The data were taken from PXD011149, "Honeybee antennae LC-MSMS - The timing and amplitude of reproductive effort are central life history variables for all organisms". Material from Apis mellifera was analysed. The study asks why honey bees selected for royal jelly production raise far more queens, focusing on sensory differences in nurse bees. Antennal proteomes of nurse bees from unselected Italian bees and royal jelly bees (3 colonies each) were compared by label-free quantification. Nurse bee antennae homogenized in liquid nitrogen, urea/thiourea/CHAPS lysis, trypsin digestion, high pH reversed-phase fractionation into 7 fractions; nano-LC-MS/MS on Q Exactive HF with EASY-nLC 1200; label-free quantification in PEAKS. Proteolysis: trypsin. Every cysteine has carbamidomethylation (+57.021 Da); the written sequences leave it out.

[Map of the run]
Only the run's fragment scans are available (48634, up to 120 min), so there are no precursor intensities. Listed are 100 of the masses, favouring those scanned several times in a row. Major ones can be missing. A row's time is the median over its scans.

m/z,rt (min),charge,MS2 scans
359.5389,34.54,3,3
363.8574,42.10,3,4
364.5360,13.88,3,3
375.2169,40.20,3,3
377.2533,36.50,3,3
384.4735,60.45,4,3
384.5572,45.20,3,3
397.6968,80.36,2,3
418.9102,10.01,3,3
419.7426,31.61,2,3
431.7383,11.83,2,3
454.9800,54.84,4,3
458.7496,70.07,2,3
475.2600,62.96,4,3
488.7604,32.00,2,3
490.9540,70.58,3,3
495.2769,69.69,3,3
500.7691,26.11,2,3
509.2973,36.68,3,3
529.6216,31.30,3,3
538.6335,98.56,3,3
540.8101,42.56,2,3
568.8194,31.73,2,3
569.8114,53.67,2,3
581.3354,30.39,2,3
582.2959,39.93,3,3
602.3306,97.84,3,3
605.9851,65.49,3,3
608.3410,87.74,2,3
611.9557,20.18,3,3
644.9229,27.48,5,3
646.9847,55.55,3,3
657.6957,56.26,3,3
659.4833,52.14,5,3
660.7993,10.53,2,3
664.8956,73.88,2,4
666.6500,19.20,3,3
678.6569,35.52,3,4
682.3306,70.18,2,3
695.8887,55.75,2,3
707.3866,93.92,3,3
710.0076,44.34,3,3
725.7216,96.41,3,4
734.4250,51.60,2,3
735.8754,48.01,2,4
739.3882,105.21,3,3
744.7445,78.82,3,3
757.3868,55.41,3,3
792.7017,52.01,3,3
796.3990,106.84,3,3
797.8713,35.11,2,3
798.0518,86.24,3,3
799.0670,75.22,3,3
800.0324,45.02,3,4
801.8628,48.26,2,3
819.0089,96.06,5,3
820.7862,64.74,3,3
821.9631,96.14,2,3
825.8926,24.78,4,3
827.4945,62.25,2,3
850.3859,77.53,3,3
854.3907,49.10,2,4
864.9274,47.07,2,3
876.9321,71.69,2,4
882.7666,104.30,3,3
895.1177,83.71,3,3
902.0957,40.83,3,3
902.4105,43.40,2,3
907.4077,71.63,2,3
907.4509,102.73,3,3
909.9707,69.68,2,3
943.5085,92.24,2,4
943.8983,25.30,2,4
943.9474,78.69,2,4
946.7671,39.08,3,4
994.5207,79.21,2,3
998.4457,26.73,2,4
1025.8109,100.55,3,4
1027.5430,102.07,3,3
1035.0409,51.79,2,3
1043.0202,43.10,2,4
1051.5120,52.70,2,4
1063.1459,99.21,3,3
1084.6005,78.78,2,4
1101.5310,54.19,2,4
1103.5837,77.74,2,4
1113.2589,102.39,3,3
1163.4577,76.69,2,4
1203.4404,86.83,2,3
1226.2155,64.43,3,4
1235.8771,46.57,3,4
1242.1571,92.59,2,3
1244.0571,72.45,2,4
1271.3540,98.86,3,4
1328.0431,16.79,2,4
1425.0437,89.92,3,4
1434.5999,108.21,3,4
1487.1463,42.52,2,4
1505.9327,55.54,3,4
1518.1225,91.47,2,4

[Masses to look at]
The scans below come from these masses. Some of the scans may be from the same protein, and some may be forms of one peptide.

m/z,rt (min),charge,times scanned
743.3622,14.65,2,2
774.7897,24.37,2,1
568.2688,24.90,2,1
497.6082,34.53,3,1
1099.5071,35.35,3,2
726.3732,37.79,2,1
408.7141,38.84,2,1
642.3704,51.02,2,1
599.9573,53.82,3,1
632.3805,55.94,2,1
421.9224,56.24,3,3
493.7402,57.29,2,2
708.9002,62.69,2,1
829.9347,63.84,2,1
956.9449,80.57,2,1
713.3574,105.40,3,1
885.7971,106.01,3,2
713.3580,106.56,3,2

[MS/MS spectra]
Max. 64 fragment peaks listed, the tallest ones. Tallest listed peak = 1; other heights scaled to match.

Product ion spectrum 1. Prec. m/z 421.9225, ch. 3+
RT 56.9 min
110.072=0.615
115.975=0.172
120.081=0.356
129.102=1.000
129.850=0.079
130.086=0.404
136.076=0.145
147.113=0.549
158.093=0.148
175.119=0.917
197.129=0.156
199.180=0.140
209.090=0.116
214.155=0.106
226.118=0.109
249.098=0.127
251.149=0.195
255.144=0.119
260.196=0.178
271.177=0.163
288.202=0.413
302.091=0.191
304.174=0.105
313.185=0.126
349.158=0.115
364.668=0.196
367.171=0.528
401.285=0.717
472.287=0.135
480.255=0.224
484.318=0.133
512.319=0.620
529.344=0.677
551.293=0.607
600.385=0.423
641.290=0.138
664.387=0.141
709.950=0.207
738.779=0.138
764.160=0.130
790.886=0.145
Explained peaks: 110.072 is imm. H, 158.093 is y1-NH3, 175.119 is y1, 251.149 is HL internal, 271.177 is y2-NH3, 288.202 is y2, 313.185 is LAQ internal, 349.158 is b3-H2O, 367.171 is b3, 401.285 is y3, 480.255 is b4, 512.319 is y4-NH3, 529.344 is y4, 551.293 is b5, 600.385 is y5
Call: TQHLALAQLLR
Reliability: 0.99
Source protein: N(G),N(G)-dimethylarginine dimethylaminohydrolase 1 isoform X1 (552121, A0A7M7LK56)

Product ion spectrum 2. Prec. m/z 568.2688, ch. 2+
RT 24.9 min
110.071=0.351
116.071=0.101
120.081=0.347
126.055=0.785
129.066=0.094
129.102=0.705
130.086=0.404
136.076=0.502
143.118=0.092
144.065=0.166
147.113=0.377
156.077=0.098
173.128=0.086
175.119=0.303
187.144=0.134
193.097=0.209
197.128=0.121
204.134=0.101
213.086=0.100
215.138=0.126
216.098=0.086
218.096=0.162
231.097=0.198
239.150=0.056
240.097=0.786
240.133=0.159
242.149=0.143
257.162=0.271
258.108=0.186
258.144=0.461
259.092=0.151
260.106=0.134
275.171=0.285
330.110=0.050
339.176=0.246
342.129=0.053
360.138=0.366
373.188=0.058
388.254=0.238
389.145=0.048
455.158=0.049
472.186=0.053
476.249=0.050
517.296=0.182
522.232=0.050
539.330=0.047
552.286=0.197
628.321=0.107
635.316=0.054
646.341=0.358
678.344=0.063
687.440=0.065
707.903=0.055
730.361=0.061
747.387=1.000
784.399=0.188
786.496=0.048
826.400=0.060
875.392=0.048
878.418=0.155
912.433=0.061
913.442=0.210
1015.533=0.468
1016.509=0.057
Explained peaks: 116.071 is a1, 129.102 is y1-H2O, 130.086 is y1-NH3, 144.065 is b1, 147.113 is y1, 240.097 is b2-H2O, 257.162 is y2-H2O, 258.108 is b2, 258.144 is y2-NH3, 275.171 is y2, 342.129 is TEE-H2O internal, 360.138 is TEE internal, 388.254 is y3, 389.145 is b3, 472.186 is b4-H2O, 517.296 is y4, 628.321 is y5-H2O, 646.341 is y5, 730.361 is y6-NH3, 747.387 is y6, 878.418 is y7
Call: (ac)-TNMTEEIQK
Reliability: 0.99
Source protein: Probable prefoldin subunit 6 (552807, A0A7M7R9P1)

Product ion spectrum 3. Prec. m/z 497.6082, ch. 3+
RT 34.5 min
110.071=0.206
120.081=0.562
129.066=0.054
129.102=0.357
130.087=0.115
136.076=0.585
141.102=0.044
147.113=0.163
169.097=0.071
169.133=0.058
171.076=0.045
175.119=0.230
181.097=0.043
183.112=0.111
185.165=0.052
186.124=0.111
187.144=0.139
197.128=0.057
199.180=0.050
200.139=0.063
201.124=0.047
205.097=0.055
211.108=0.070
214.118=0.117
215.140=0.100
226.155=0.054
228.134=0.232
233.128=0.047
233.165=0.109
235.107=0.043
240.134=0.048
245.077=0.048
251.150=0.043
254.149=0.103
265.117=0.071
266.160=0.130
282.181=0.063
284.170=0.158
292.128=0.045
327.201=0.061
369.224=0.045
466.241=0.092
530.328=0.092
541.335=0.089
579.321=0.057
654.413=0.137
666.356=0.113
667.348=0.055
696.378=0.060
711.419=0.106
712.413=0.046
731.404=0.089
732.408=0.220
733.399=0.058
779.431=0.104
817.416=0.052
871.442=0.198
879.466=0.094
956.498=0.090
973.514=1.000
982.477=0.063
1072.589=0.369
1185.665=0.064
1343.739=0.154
Explained peaks: 120.081 is imm. F, 136.076 is imm. Y, 169.133 is VP-CO internal, 175.119 is y1, 187.144 is TI-CO internal, 197.128 is VP internal, 205.097 is b2, 215.140 is TI internal, 265.117 is YT internal, 369.224 is y3, 696.378 is y6-NH3, 879.466 is b8, 956.498 is y8-NH3, 973.514 is y8, 1072.589 is y9, 1185.665 is y10, 1343.739 is y12
Call: FGTIVPYTSRPPR
Reliability: 0.99
Source protein: MAGUK p55 subfamily member 6 isoform X1 (LOC408359, A0A7M7GTR7)

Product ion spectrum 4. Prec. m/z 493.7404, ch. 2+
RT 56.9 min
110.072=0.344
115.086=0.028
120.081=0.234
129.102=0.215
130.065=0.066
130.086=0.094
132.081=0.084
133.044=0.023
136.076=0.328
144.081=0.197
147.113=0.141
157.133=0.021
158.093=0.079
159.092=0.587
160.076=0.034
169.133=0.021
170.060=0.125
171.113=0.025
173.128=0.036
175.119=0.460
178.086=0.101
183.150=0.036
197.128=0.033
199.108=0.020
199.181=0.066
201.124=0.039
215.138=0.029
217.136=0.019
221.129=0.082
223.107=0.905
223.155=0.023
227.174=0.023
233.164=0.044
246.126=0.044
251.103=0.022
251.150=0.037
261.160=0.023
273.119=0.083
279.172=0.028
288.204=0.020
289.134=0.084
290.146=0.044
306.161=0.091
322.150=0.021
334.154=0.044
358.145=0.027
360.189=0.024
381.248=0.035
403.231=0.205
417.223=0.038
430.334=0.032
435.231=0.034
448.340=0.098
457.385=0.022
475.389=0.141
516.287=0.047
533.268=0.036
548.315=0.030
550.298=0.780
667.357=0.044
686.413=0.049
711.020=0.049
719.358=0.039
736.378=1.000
Explained peaks: 120.081 is imm. F, 136.076 is imm. Y, 158.093 is y1-NH3, 159.092 is imm. W, 175.119 is y1, 223.107 is a2, 233.164 is FI-CO internal, 251.103 is b2, 261.160 is FI internal, 273.119 is y2-NH3, 290.146 is y2, 306.161 is WF-CO internal, 334.154 is WF internal, 403.231 is y3, 533.268 is y4-NH3, 550.298 is y4, 719.358 is y5-NH3, 736.378 is y5
Call: SYWFIDR
Reliability: 0.99
Source protein: MAGUK p55 subfamily member 6 isoform X1 (LOC408359, A0A7M7GTR7)

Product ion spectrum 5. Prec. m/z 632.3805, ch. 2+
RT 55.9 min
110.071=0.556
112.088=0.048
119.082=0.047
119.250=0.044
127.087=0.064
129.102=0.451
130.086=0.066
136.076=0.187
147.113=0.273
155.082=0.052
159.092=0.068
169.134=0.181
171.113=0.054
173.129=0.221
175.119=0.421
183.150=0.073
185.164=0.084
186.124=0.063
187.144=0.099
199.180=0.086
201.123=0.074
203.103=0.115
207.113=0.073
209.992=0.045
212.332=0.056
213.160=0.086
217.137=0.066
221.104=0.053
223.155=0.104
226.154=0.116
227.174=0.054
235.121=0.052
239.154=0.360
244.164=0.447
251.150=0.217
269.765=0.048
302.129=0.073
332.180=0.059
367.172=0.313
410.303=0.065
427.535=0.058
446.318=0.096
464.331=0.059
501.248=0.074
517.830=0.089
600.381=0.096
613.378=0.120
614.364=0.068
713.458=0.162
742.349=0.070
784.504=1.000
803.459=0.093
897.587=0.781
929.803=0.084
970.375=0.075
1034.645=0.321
The same neutral mass as scan 1, in a different charge state. Recurring here: scan 1's b3, y1 and y5.
Explained peaks: 110.071 is imm. H, 112.088 is imm. R-NH3, 175.119 is y1, 199.180 is LL-CO internal, 223.155 is HL-CO internal, 227.174 is LL internal, 251.150 is HL internal, 367.172 is b3, 517.830 is y9^2+, 600.381 is y5, 784.504 is y7, 897.587 is y8, 1034.645 is y9
Call: TQHLALAQLLR
Reliability: 0.99
Source protein: N(G),N(G)-dimethylarginine dimethylaminohydrolase 1 isoform X1 (552121, A0A7M7LK56)

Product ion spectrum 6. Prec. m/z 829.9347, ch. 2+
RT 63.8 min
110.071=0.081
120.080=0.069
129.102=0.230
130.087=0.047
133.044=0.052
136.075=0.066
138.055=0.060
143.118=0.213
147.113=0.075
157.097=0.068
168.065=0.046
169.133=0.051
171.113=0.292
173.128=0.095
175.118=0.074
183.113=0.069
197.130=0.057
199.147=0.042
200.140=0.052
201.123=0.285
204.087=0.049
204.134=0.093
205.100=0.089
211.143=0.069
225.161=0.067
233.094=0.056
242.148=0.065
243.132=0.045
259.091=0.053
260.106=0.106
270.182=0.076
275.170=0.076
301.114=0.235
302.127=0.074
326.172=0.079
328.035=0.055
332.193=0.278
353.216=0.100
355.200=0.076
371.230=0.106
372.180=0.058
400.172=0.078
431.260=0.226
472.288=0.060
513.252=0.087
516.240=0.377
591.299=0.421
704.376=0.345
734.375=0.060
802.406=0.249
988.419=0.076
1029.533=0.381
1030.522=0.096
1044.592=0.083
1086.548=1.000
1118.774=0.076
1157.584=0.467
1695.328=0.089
Explained peaks: 129.102 is y1-H2O, 130.087 is y1-NH3, 133.044 is imm. C(cam), 143.118 is a2, 147.113 is y1, 157.097 is VG internal, 171.113 is b2, 173.128 is VT-CO internal, 183.113 is VT-H2O internal, 201.123 is VT internal, 204.134 is y2, 205.100 is TM-CO internal, 233.094 is TM internal, 260.106 is CV internal, 270.182 is b3, 275.170 is y3, 326.172 is PDI internal, 332.193 is y4, 353.216 is b4-H2O, 371.230 is b4, 431.260 is y5, 591.299 is y6, 704.376 is y7, 1029.533 is y10, 1086.548 is y11, 1157.584 is y12
Call: GLVTMAGPDIICVGAGK
Reliability: 0.99
Source protein: N(G),N(G)-dimethylarginine dimethylaminohydrolase 1 isoform X1 (552121, A0A7M7LK56)

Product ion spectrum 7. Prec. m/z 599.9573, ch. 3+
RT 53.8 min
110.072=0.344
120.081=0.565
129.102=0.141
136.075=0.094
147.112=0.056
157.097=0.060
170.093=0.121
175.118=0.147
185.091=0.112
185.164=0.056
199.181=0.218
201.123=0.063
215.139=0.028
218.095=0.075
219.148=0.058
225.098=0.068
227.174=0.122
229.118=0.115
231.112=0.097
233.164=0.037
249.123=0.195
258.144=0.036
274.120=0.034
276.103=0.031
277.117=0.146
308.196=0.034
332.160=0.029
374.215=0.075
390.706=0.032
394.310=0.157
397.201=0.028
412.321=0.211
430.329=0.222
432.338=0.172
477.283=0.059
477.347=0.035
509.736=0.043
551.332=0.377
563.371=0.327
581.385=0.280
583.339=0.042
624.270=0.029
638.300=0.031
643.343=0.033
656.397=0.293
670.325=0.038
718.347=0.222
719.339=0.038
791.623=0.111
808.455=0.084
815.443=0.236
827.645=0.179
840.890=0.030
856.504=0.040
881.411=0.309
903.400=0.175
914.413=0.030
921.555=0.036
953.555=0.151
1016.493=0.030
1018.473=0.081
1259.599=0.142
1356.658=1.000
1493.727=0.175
Explained peaks: 110.072 is imm. H, 120.081 is imm. F, 136.075 is imm. Y, 175.118 is y1, 249.123 is a2, 258.144 is GLS internal, 277.117 is b2, 374.215 is y4, 509.736 is y9^2+, 638.300 is y12^2+, 718.347 is y7, 881.411 is y8, 1018.473 is y9, 1356.658 is y13-H2O
Call: EFFVGLSHYTNEAGAR
Reliability: 0.90
Source protein: N(G),N(G)-dimethylarginine dimethylaminohydrolase 1 isoform X1 (552121, A0A7M7LK56)

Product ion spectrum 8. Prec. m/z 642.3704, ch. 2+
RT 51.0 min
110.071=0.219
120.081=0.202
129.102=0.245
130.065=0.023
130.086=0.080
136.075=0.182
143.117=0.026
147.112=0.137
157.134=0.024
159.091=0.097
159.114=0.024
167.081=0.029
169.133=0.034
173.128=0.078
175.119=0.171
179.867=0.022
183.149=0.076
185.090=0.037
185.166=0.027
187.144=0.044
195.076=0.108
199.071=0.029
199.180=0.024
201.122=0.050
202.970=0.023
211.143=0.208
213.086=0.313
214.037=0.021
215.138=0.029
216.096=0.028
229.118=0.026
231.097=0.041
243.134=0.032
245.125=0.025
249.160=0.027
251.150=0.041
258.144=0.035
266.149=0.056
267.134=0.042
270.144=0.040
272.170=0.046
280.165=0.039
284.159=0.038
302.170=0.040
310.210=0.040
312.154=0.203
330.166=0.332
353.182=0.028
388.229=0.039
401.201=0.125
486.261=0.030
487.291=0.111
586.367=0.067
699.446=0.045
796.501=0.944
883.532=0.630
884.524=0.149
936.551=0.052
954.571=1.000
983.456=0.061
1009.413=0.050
Explained peaks: 167.081 is SP-H2O internal, 173.128 is TV-CO internal, 175.119 is y1, 183.149 is PL-CO internal, 185.090 is SP internal, 201.122 is TV internal, 211.143 is PL internal, 213.086 is b2-H2O, 231.097 is b2, 258.144 is VAS internal, 302.170 is a3, 310.210 is PLV internal, 312.154 is b3-H2O, 330.166 is b3, 388.229 is y4, 401.201 is b4, 487.291 is y5, 586.367 is y6, 699.446 is y7, 796.501 is y8, 883.532 is y9, 936.551 is y10-H2O, 954.571 is y10
Call: (ac)-STVASPLVVGGVR
Reliability: 0.99
Source protein: T-complex protein 1 subunit alpha (409134, A0A7M7R3B6)

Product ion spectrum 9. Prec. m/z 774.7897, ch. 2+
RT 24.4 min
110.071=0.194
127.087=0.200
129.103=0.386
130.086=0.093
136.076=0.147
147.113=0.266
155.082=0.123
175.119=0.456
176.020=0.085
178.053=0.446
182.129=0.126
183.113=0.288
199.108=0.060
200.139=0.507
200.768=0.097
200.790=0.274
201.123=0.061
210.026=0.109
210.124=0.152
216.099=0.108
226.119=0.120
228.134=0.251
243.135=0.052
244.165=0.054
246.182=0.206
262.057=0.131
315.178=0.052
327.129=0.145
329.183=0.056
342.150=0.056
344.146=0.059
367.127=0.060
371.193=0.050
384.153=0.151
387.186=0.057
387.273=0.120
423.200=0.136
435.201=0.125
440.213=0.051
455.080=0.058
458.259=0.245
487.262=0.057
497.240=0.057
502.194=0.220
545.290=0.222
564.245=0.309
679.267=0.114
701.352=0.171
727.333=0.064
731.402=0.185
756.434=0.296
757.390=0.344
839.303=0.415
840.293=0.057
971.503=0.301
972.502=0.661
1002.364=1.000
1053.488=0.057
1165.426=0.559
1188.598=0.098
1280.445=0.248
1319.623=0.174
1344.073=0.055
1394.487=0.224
Explained peaks: 127.087 is a2, 136.076 is imm. Y, 155.082 is b2, 175.119 is y1, 327.129 is PND internal, 367.127 is b4-NH3, 384.153 is b4, 435.201 is y3, 564.245 is y4, 679.267 is y5, 839.303 is y6, 1002.364 is y7, 1165.426 is y8, 1280.445 is y9, 1394.487 is y10
Call: GPNDYYCDEMER
Reliability: 0.99
Source protein: T-complex protein 1 subunit alpha (409134, A0A7M7R3B6)

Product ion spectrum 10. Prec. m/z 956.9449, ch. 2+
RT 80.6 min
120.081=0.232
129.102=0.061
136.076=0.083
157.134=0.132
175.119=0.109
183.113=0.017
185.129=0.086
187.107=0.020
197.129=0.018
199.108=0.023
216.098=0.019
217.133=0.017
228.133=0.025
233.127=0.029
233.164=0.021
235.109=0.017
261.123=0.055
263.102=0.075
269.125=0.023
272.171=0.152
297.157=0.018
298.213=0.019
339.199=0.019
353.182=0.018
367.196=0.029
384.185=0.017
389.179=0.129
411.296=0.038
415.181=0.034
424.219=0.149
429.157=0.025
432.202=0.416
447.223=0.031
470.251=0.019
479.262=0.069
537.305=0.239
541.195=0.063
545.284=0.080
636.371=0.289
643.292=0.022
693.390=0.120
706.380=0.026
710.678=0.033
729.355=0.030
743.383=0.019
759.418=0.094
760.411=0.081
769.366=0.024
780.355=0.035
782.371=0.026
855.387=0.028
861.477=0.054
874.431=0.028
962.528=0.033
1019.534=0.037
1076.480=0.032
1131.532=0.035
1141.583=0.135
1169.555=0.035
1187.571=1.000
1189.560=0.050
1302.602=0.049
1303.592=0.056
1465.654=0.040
Explained peaks: 120.081 is imm. F, 136.076 is imm. Y, 157.134 is a2, 175.119 is y1, 185.129 is b2, 235.109 is FD-CO internal, 263.102 is FD internal, 415.181 is y3-NH3, 432.202 is y3, 447.223 is b4, 541.195 is FDYD internal, 545.284 is y4, 643.292 is y11-NH3^2+, 759.418 is y6, 855.387 is y14-H2O^2+, 874.431 is y7, 1169.555 is y10-H2O, 1187.571 is y10, 1302.602 is y11, 1465.654 is y12
Call: ALFDYDPSEDTLLPCR as its M+1 isotope
Reliability: 0.99
Source protein: MAGUK p55 subfamily member 6 isoform X1 (LOC408359, A0A7M7GTR7)

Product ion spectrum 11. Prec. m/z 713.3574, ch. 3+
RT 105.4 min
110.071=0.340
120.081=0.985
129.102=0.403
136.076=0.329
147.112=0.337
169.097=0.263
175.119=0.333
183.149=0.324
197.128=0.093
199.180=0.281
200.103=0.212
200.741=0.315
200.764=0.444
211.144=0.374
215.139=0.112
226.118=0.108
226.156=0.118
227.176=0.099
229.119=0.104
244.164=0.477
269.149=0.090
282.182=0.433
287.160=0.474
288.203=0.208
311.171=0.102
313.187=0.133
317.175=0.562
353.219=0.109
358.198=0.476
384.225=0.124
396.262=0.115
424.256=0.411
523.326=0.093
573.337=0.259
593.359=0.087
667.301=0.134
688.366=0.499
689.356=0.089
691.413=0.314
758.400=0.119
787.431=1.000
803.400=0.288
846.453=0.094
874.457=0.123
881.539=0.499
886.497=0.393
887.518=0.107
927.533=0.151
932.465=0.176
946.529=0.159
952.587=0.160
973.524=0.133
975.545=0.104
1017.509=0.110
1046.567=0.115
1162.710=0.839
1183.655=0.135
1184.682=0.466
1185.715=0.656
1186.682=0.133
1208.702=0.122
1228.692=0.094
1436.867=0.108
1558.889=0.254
Explained peaks: 120.081 is imm. F, 129.102 is y1-H2O, 147.112 is y1, 199.180 is a2, 227.176 is b2, 573.337 is y6, 688.366 is y7, 787.431 is y8, 803.400 is b8, 886.497 is y9, 932.465 is b9-H2O
Call: IIGADADFFGNMVVDAANAVK
Reliability: 0.90
Source protein: T-complex protein 1 subunit alpha (409134, A0A7M7R3B6)

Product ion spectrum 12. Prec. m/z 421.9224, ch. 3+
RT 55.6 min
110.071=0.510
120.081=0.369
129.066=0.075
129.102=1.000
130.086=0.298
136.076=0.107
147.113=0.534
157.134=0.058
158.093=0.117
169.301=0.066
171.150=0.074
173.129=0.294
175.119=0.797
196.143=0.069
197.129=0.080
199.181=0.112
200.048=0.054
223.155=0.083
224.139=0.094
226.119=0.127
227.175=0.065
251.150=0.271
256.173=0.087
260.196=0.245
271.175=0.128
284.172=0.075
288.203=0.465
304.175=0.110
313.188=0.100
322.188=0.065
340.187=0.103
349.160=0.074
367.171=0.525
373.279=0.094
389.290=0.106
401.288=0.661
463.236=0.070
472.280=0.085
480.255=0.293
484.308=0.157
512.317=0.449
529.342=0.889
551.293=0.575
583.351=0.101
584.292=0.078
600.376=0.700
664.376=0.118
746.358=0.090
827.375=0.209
Same precursor as scan 1. Recurring here: that scan's b3, b4, b5, y1, y2, y3, y4 and y5.
Explained peaks: 110.071 is imm. H, 158.093 is y1-NH3, 175.119 is y1, 199.181 is LL-CO internal, 223.155 is HL-CO internal, 227.175 is LL internal, 251.150 is HL internal, 271.175 is y2-NH3, 288.203 is y2, 313.188 is LAQ internal, 322.188 is HLA internal, 349.160 is b3-H2O, 367.171 is b3, 401.288 is y3, 480.255 is b4, 512.317 is y4-NH3, 529.342 is y4, 551.293 is b5, 583.351 is y5-NH3, 600.376 is y5, 664.376 is b6
Call: TQHLALAQLLR
Reliability: 0.99
Source protein: N(G),N(G)-dimethylarginine dimethylaminohydrolase 1 isoform X1 (552121, A0A7M7LK56)

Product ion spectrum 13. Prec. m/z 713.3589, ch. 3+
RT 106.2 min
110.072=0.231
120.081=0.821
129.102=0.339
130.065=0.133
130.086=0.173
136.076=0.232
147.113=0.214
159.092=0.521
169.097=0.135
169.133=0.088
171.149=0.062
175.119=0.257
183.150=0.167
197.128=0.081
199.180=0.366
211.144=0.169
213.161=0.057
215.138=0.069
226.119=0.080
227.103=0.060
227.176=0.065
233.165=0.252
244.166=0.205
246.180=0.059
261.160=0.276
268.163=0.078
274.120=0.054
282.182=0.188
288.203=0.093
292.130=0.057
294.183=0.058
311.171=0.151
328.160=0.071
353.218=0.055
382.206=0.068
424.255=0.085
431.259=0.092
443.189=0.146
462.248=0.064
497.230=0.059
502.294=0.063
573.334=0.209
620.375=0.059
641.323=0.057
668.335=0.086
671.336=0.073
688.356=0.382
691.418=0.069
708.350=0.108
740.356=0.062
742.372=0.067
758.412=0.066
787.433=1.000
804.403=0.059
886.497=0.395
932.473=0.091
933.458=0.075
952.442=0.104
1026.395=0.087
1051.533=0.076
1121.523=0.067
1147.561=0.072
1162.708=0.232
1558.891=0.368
The same precursor as scan 11. Recurring here: scan 11's b2, y1, y6, y7, y8 and y9.
Explained peaks: 120.081 is imm. F, 129.102 is y1-H2O, 130.086 is y1-NH3, 147.113 is y1, 199.180 is a2, 227.176 is b2, 246.180 is y2, 328.160 is AANA internal, 431.259 is y4, 502.294 is y5, 573.334 is y6, 668.335 is y13^2+, 671.336 is y7-NH3, 688.356 is y7, 787.433 is y8, 886.497 is y9, 1121.523 is b11
Call: IIGADADFFGNMVVDAANAVK
Reliability: 0.99
Source protein: T-complex protein 1 subunit alpha (409134, A0A7M7R3B6)

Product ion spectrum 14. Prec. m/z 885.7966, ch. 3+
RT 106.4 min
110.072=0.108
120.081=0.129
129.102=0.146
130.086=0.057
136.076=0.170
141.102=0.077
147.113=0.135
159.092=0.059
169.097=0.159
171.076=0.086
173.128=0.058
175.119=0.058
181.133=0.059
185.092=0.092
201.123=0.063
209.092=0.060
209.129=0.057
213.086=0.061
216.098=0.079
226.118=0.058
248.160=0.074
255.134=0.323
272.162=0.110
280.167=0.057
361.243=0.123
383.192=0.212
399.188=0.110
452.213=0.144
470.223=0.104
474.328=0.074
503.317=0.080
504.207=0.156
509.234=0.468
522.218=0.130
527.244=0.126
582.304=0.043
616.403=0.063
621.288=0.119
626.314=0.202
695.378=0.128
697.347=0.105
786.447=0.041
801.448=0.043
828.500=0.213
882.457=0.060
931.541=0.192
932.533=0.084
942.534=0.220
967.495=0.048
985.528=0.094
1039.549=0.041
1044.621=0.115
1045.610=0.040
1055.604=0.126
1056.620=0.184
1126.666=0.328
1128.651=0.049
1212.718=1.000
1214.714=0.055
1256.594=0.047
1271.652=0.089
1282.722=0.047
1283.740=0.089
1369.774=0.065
Explained peaks: 129.102 is y1-H2O, 130.086 is y1-NH3, 147.113 is y1, 209.092 is b2-H2O, 272.162 is AIS internal, 503.317 is y5, 616.403 is y6, 931.541 is y9, 1044.621 is y10, 1212.718 is y12
Call: EPETTVTDQTNNLPAISDLLGSLVK
Reliability: 0.90
Source protein: Cyclin-dependent kinase 10 (LOC409462, A0A7M7R3N6)

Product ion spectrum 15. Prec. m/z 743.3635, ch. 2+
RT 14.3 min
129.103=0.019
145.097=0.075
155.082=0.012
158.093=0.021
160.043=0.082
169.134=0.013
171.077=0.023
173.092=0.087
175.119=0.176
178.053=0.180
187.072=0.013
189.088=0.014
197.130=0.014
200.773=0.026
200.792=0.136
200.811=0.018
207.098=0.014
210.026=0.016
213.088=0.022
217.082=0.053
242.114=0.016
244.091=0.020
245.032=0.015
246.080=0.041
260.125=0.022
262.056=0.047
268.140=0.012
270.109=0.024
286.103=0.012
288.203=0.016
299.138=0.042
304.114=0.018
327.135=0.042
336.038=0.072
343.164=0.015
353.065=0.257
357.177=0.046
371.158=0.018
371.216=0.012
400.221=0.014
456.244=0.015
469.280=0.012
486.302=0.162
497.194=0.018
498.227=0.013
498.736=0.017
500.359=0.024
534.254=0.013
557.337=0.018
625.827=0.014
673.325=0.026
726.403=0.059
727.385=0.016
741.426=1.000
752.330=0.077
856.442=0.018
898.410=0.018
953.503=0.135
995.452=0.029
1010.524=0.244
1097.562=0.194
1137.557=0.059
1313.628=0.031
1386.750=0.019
Explained peaks: 145.097 is a2, 155.082 is b2-H2O, 158.093 is y1-NH3, 173.092 is b2, 175.119 is y1, 189.088 is SE-CO internal, 213.088 is PD internal, 217.082 is SE internal, 242.114 is b3-H2O, 260.125 is b3, 270.109 is GPD internal, 286.103 is SES-H2O internal, 304.114 is SES internal, 371.158 is b4-H2O, 371.216 is y7^2+, 469.280 is y4-NH3, 486.302 is y4, 557.337 is y5, 741.426 is y7, 856.442 is y8, 953.503 is y9, 1010.524 is y10, 1097.562 is y11, 1313.628 is y13
Call: TASESGPDPSAPITR
Reliability: 0.99
Source protein: Cyclin-dependent kinase 10 (LOC409462, A0A7M7R3N6)

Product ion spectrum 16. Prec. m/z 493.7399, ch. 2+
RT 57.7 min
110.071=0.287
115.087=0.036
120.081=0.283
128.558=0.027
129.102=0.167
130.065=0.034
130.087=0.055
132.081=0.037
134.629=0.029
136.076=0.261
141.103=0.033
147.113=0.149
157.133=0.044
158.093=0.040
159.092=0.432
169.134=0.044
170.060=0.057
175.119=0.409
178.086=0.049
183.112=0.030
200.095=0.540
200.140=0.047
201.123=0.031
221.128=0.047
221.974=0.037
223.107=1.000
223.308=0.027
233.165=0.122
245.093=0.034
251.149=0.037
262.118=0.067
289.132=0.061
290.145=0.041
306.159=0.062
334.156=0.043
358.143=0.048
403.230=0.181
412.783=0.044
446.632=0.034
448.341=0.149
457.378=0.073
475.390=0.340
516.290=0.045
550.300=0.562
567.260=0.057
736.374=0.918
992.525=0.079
The same precursor as scan 4. Recurring here: scan 4's y1, y2, y3, y4 and y5.
Explained peaks: 120.081 is imm. F, 136.076 is imm. Y, 158.093 is y1-NH3, 159.092 is imm. W, 175.119 is y1, 223.107 is a2, 290.145 is y2, 306.159 is WF-CO internal, 334.156 is WF internal, 403.230 is y3, 550.300 is y4, 736.374 is y5
Call: SYWFIDR
Reliability: 0.99
Source protein: MAGUK p55 subfamily member 6 isoform X1 (LOC408359, A0A7M7GTR7)

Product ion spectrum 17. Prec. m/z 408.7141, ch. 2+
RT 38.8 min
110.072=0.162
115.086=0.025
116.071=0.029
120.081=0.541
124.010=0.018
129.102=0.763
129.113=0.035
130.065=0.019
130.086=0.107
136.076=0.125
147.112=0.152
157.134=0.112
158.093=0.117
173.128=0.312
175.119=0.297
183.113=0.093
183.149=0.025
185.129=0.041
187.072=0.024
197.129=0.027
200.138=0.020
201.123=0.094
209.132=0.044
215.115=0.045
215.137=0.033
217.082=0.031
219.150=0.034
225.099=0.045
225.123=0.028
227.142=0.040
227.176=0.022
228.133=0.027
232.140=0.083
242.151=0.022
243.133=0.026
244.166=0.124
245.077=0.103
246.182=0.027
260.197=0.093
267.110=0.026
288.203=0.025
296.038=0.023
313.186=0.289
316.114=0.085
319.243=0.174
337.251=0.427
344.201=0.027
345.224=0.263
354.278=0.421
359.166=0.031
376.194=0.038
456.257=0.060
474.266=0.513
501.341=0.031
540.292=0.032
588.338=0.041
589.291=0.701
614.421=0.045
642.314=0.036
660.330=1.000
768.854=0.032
Explained peaks: 129.113 is imm. R, 158.093 is y1-NH3, 175.119 is y1, 200.138 is a2, 215.115 is y2-NH3, 228.133 is b2, 232.140 is y2, 345.224 is y3, 456.257 is y4-H2O, 474.266 is y4, 589.291 is y5, 642.314 is b6
Call: NIDEIGR
Reliability: 0.98
Source protein: Coiled-coil domain-containing protein 112 (LOC102654592, A0A7M7MLC8)

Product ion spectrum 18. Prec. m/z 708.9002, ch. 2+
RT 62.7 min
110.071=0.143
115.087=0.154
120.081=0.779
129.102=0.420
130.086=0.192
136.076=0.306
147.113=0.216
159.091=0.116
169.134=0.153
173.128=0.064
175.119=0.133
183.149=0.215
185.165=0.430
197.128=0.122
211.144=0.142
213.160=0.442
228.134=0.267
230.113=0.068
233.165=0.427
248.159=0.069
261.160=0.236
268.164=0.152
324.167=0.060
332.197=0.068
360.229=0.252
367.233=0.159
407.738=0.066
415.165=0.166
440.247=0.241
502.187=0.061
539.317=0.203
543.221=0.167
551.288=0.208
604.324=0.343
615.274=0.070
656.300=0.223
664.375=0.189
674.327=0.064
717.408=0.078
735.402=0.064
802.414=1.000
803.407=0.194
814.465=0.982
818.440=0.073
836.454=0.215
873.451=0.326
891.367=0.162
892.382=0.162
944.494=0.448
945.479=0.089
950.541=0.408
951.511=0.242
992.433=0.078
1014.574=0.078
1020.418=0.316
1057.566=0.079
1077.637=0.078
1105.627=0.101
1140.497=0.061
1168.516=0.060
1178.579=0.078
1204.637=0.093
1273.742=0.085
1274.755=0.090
Explained peaks: 120.081 is imm. F, 129.102 is y1-H2O, 130.086 is y1-NH3, 147.113 is y1, 185.165 is a2, 213.160 is b2, 332.197 is FIA internal, 360.229 is b3, 415.165 is PGME internal, 543.221 is PGMEQ internal, 802.414 is y7, 873.451 is y8, 944.494 is y9, 1057.566 is y10, 1204.637 is y11
Call: VIFIAAPGMEQLK
Reliability: 0.99
Source protein: MAGUK p55 subfamily member 6 isoform X1 (LOC408359, A0A7M7GTR7)

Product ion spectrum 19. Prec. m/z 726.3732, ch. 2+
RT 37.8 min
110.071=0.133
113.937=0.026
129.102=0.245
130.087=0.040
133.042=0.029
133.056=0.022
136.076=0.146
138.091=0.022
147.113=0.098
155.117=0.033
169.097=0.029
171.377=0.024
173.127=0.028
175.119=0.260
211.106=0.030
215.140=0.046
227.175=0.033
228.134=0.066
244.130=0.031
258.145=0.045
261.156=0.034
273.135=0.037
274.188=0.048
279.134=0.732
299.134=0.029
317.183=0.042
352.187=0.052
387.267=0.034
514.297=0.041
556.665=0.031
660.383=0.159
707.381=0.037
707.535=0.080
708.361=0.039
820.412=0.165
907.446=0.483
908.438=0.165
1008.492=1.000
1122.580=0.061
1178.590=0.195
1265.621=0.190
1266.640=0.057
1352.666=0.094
Explained peaks: 133.042 is imm. C(cam), 169.097 is b2-H2O, 175.119 is y1, 215.140 is LT internal, 227.175 is LL internal, 258.145 is SGL internal, 274.188 is y2, 387.267 is y3, 660.383 is y5, 820.412 is y6, 907.446 is y7, 1008.492 is y8, 1178.590 is y10, 1265.621 is y11, 1352.666 is y12
Call: VSSGLTSCCLLVR
Reliability: 0.99
Source protein: N(G),N(G)-dimethylarginine dimethylaminohydrolase 1 isoform X1 (552121, A0A7M7LK56)

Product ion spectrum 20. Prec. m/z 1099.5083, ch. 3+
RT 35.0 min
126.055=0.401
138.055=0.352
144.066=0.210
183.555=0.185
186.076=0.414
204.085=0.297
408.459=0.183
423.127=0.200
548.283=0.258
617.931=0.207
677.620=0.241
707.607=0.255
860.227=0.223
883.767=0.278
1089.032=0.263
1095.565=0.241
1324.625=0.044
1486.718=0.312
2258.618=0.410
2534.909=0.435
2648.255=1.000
Explained peaks: nothing assigned
Call: unidentified

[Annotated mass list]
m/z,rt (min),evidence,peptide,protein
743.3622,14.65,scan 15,TASESGPDPSAPITR,Cyclin-dependent kinase 10 (A0A7M7R3N6)
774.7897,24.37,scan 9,GPNDYYCDEMER,T-complex protein 1 subunit alpha (A0A7M7R3B6)
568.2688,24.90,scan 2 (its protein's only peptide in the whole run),(ac)-TNMTEEIQK,Probable prefoldin subunit 6 (A0A7M7R9P1) (rests on one peptide)
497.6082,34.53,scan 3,FGTIVPYTSRPPR,MAGUK p55 subfamily member 6 isoform X1 (A0A7M7GTR7)
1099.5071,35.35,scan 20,unknown,-
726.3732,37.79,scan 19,VSSGLTSCCLLVR,"N(G),N(G)-dimethylarginine dimethylaminohydrolase 1 isoform X1 (A0A7M7LK56)"
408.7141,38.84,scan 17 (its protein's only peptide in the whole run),NIDEIGR,Coiled-coil domain-containing protein 112 (A0A7M7MLC8) (rests on one peptide)
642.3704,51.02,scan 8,(ac)-STVASPLVVGGVR,T-complex protein 1 subunit alpha (A0A7M7R3B6)
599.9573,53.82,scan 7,EFFVGLSHYTNEAGAR,"N(G),N(G)-dimethylarginine dimethylaminohydrolase 1 isoform X1 (A0A7M7LK56)"
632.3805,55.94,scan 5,TQHLALAQLLR,"N(G),N(G)-dimethylarginine dimethylaminohydrolase 1 isoform X1 (A0A7M7LK56)"
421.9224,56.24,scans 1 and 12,TQHLALAQLLR,"N(G),N(G)-dimethylarginine dimethylaminohydrolase 1 isoform X1 (A0A7M7LK56)"
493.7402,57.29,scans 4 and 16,SYWFIDR,MAGUK p55 subfamily member 6 isoform X1 (A0A7M7GTR7)
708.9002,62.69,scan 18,VIFIAAPGMEQLK,MAGUK p55 subfamily member 6 isoform X1 (A0A7M7GTR7)
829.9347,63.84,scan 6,GLVTMAGPDIICVGAGK,"N(G),N(G)-dimethylarginine dimethylaminohydrolase 1 isoform X1 (A0A7M7LK56)"
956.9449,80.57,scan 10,ALFDYDPSEDTLLPCR as its M+1 isotope,MAGUK p55 subfamily member 6 isoform X1 (A0A7M7GTR7)
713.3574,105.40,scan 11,IIGADADFFGNMVVDAANAVK,T-complex protein 1 subunit alpha (A0A7M7R3B6)
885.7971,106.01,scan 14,EPETTVTDQTNNLPAISDLLGSLVK,Cyclin-dependent kinase 10 (A0A7M7R3N6)
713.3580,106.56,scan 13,IIGADADFFGNMVVDAANAVK,T-complex protein 1 subunit alpha (A0A7M7R3B6)

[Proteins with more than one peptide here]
- Scans 1, 5, 6, 7, 12 and 19: 4 peptides of N(G),N(G)-dimethylarginine dimethylaminohydrolase 1 isoform X1 (552121, A0A7M7LK56). These scans cover residues 31-41, 123-138, 181-197 and 268-280 of its 288 residues.
- Scans 3, 4, 10, 16 and 18: 4 peptides of MAGUK p55 subfamily member 6 isoform X1 (LOC408359, A0A7M7GTR7). These scans cover residues 258-273, 406-418, 426-432 and 494-506 of its 606 residues.
- Scans 8, 9, 11 and 13: 3 peptides of T-complex protein 1 subunit alpha (409134, A0A7M7R3B6). These scans cover residues 2-14, 163-183 and 382-393 of its 557 residues.
- Scans 14 and 15: 2 peptides of Cyclin-dependent kinase 10 (LOC409462, A0A7M7R3N6). These scans cover residues 22-36 and 382-406 of its 411 residues.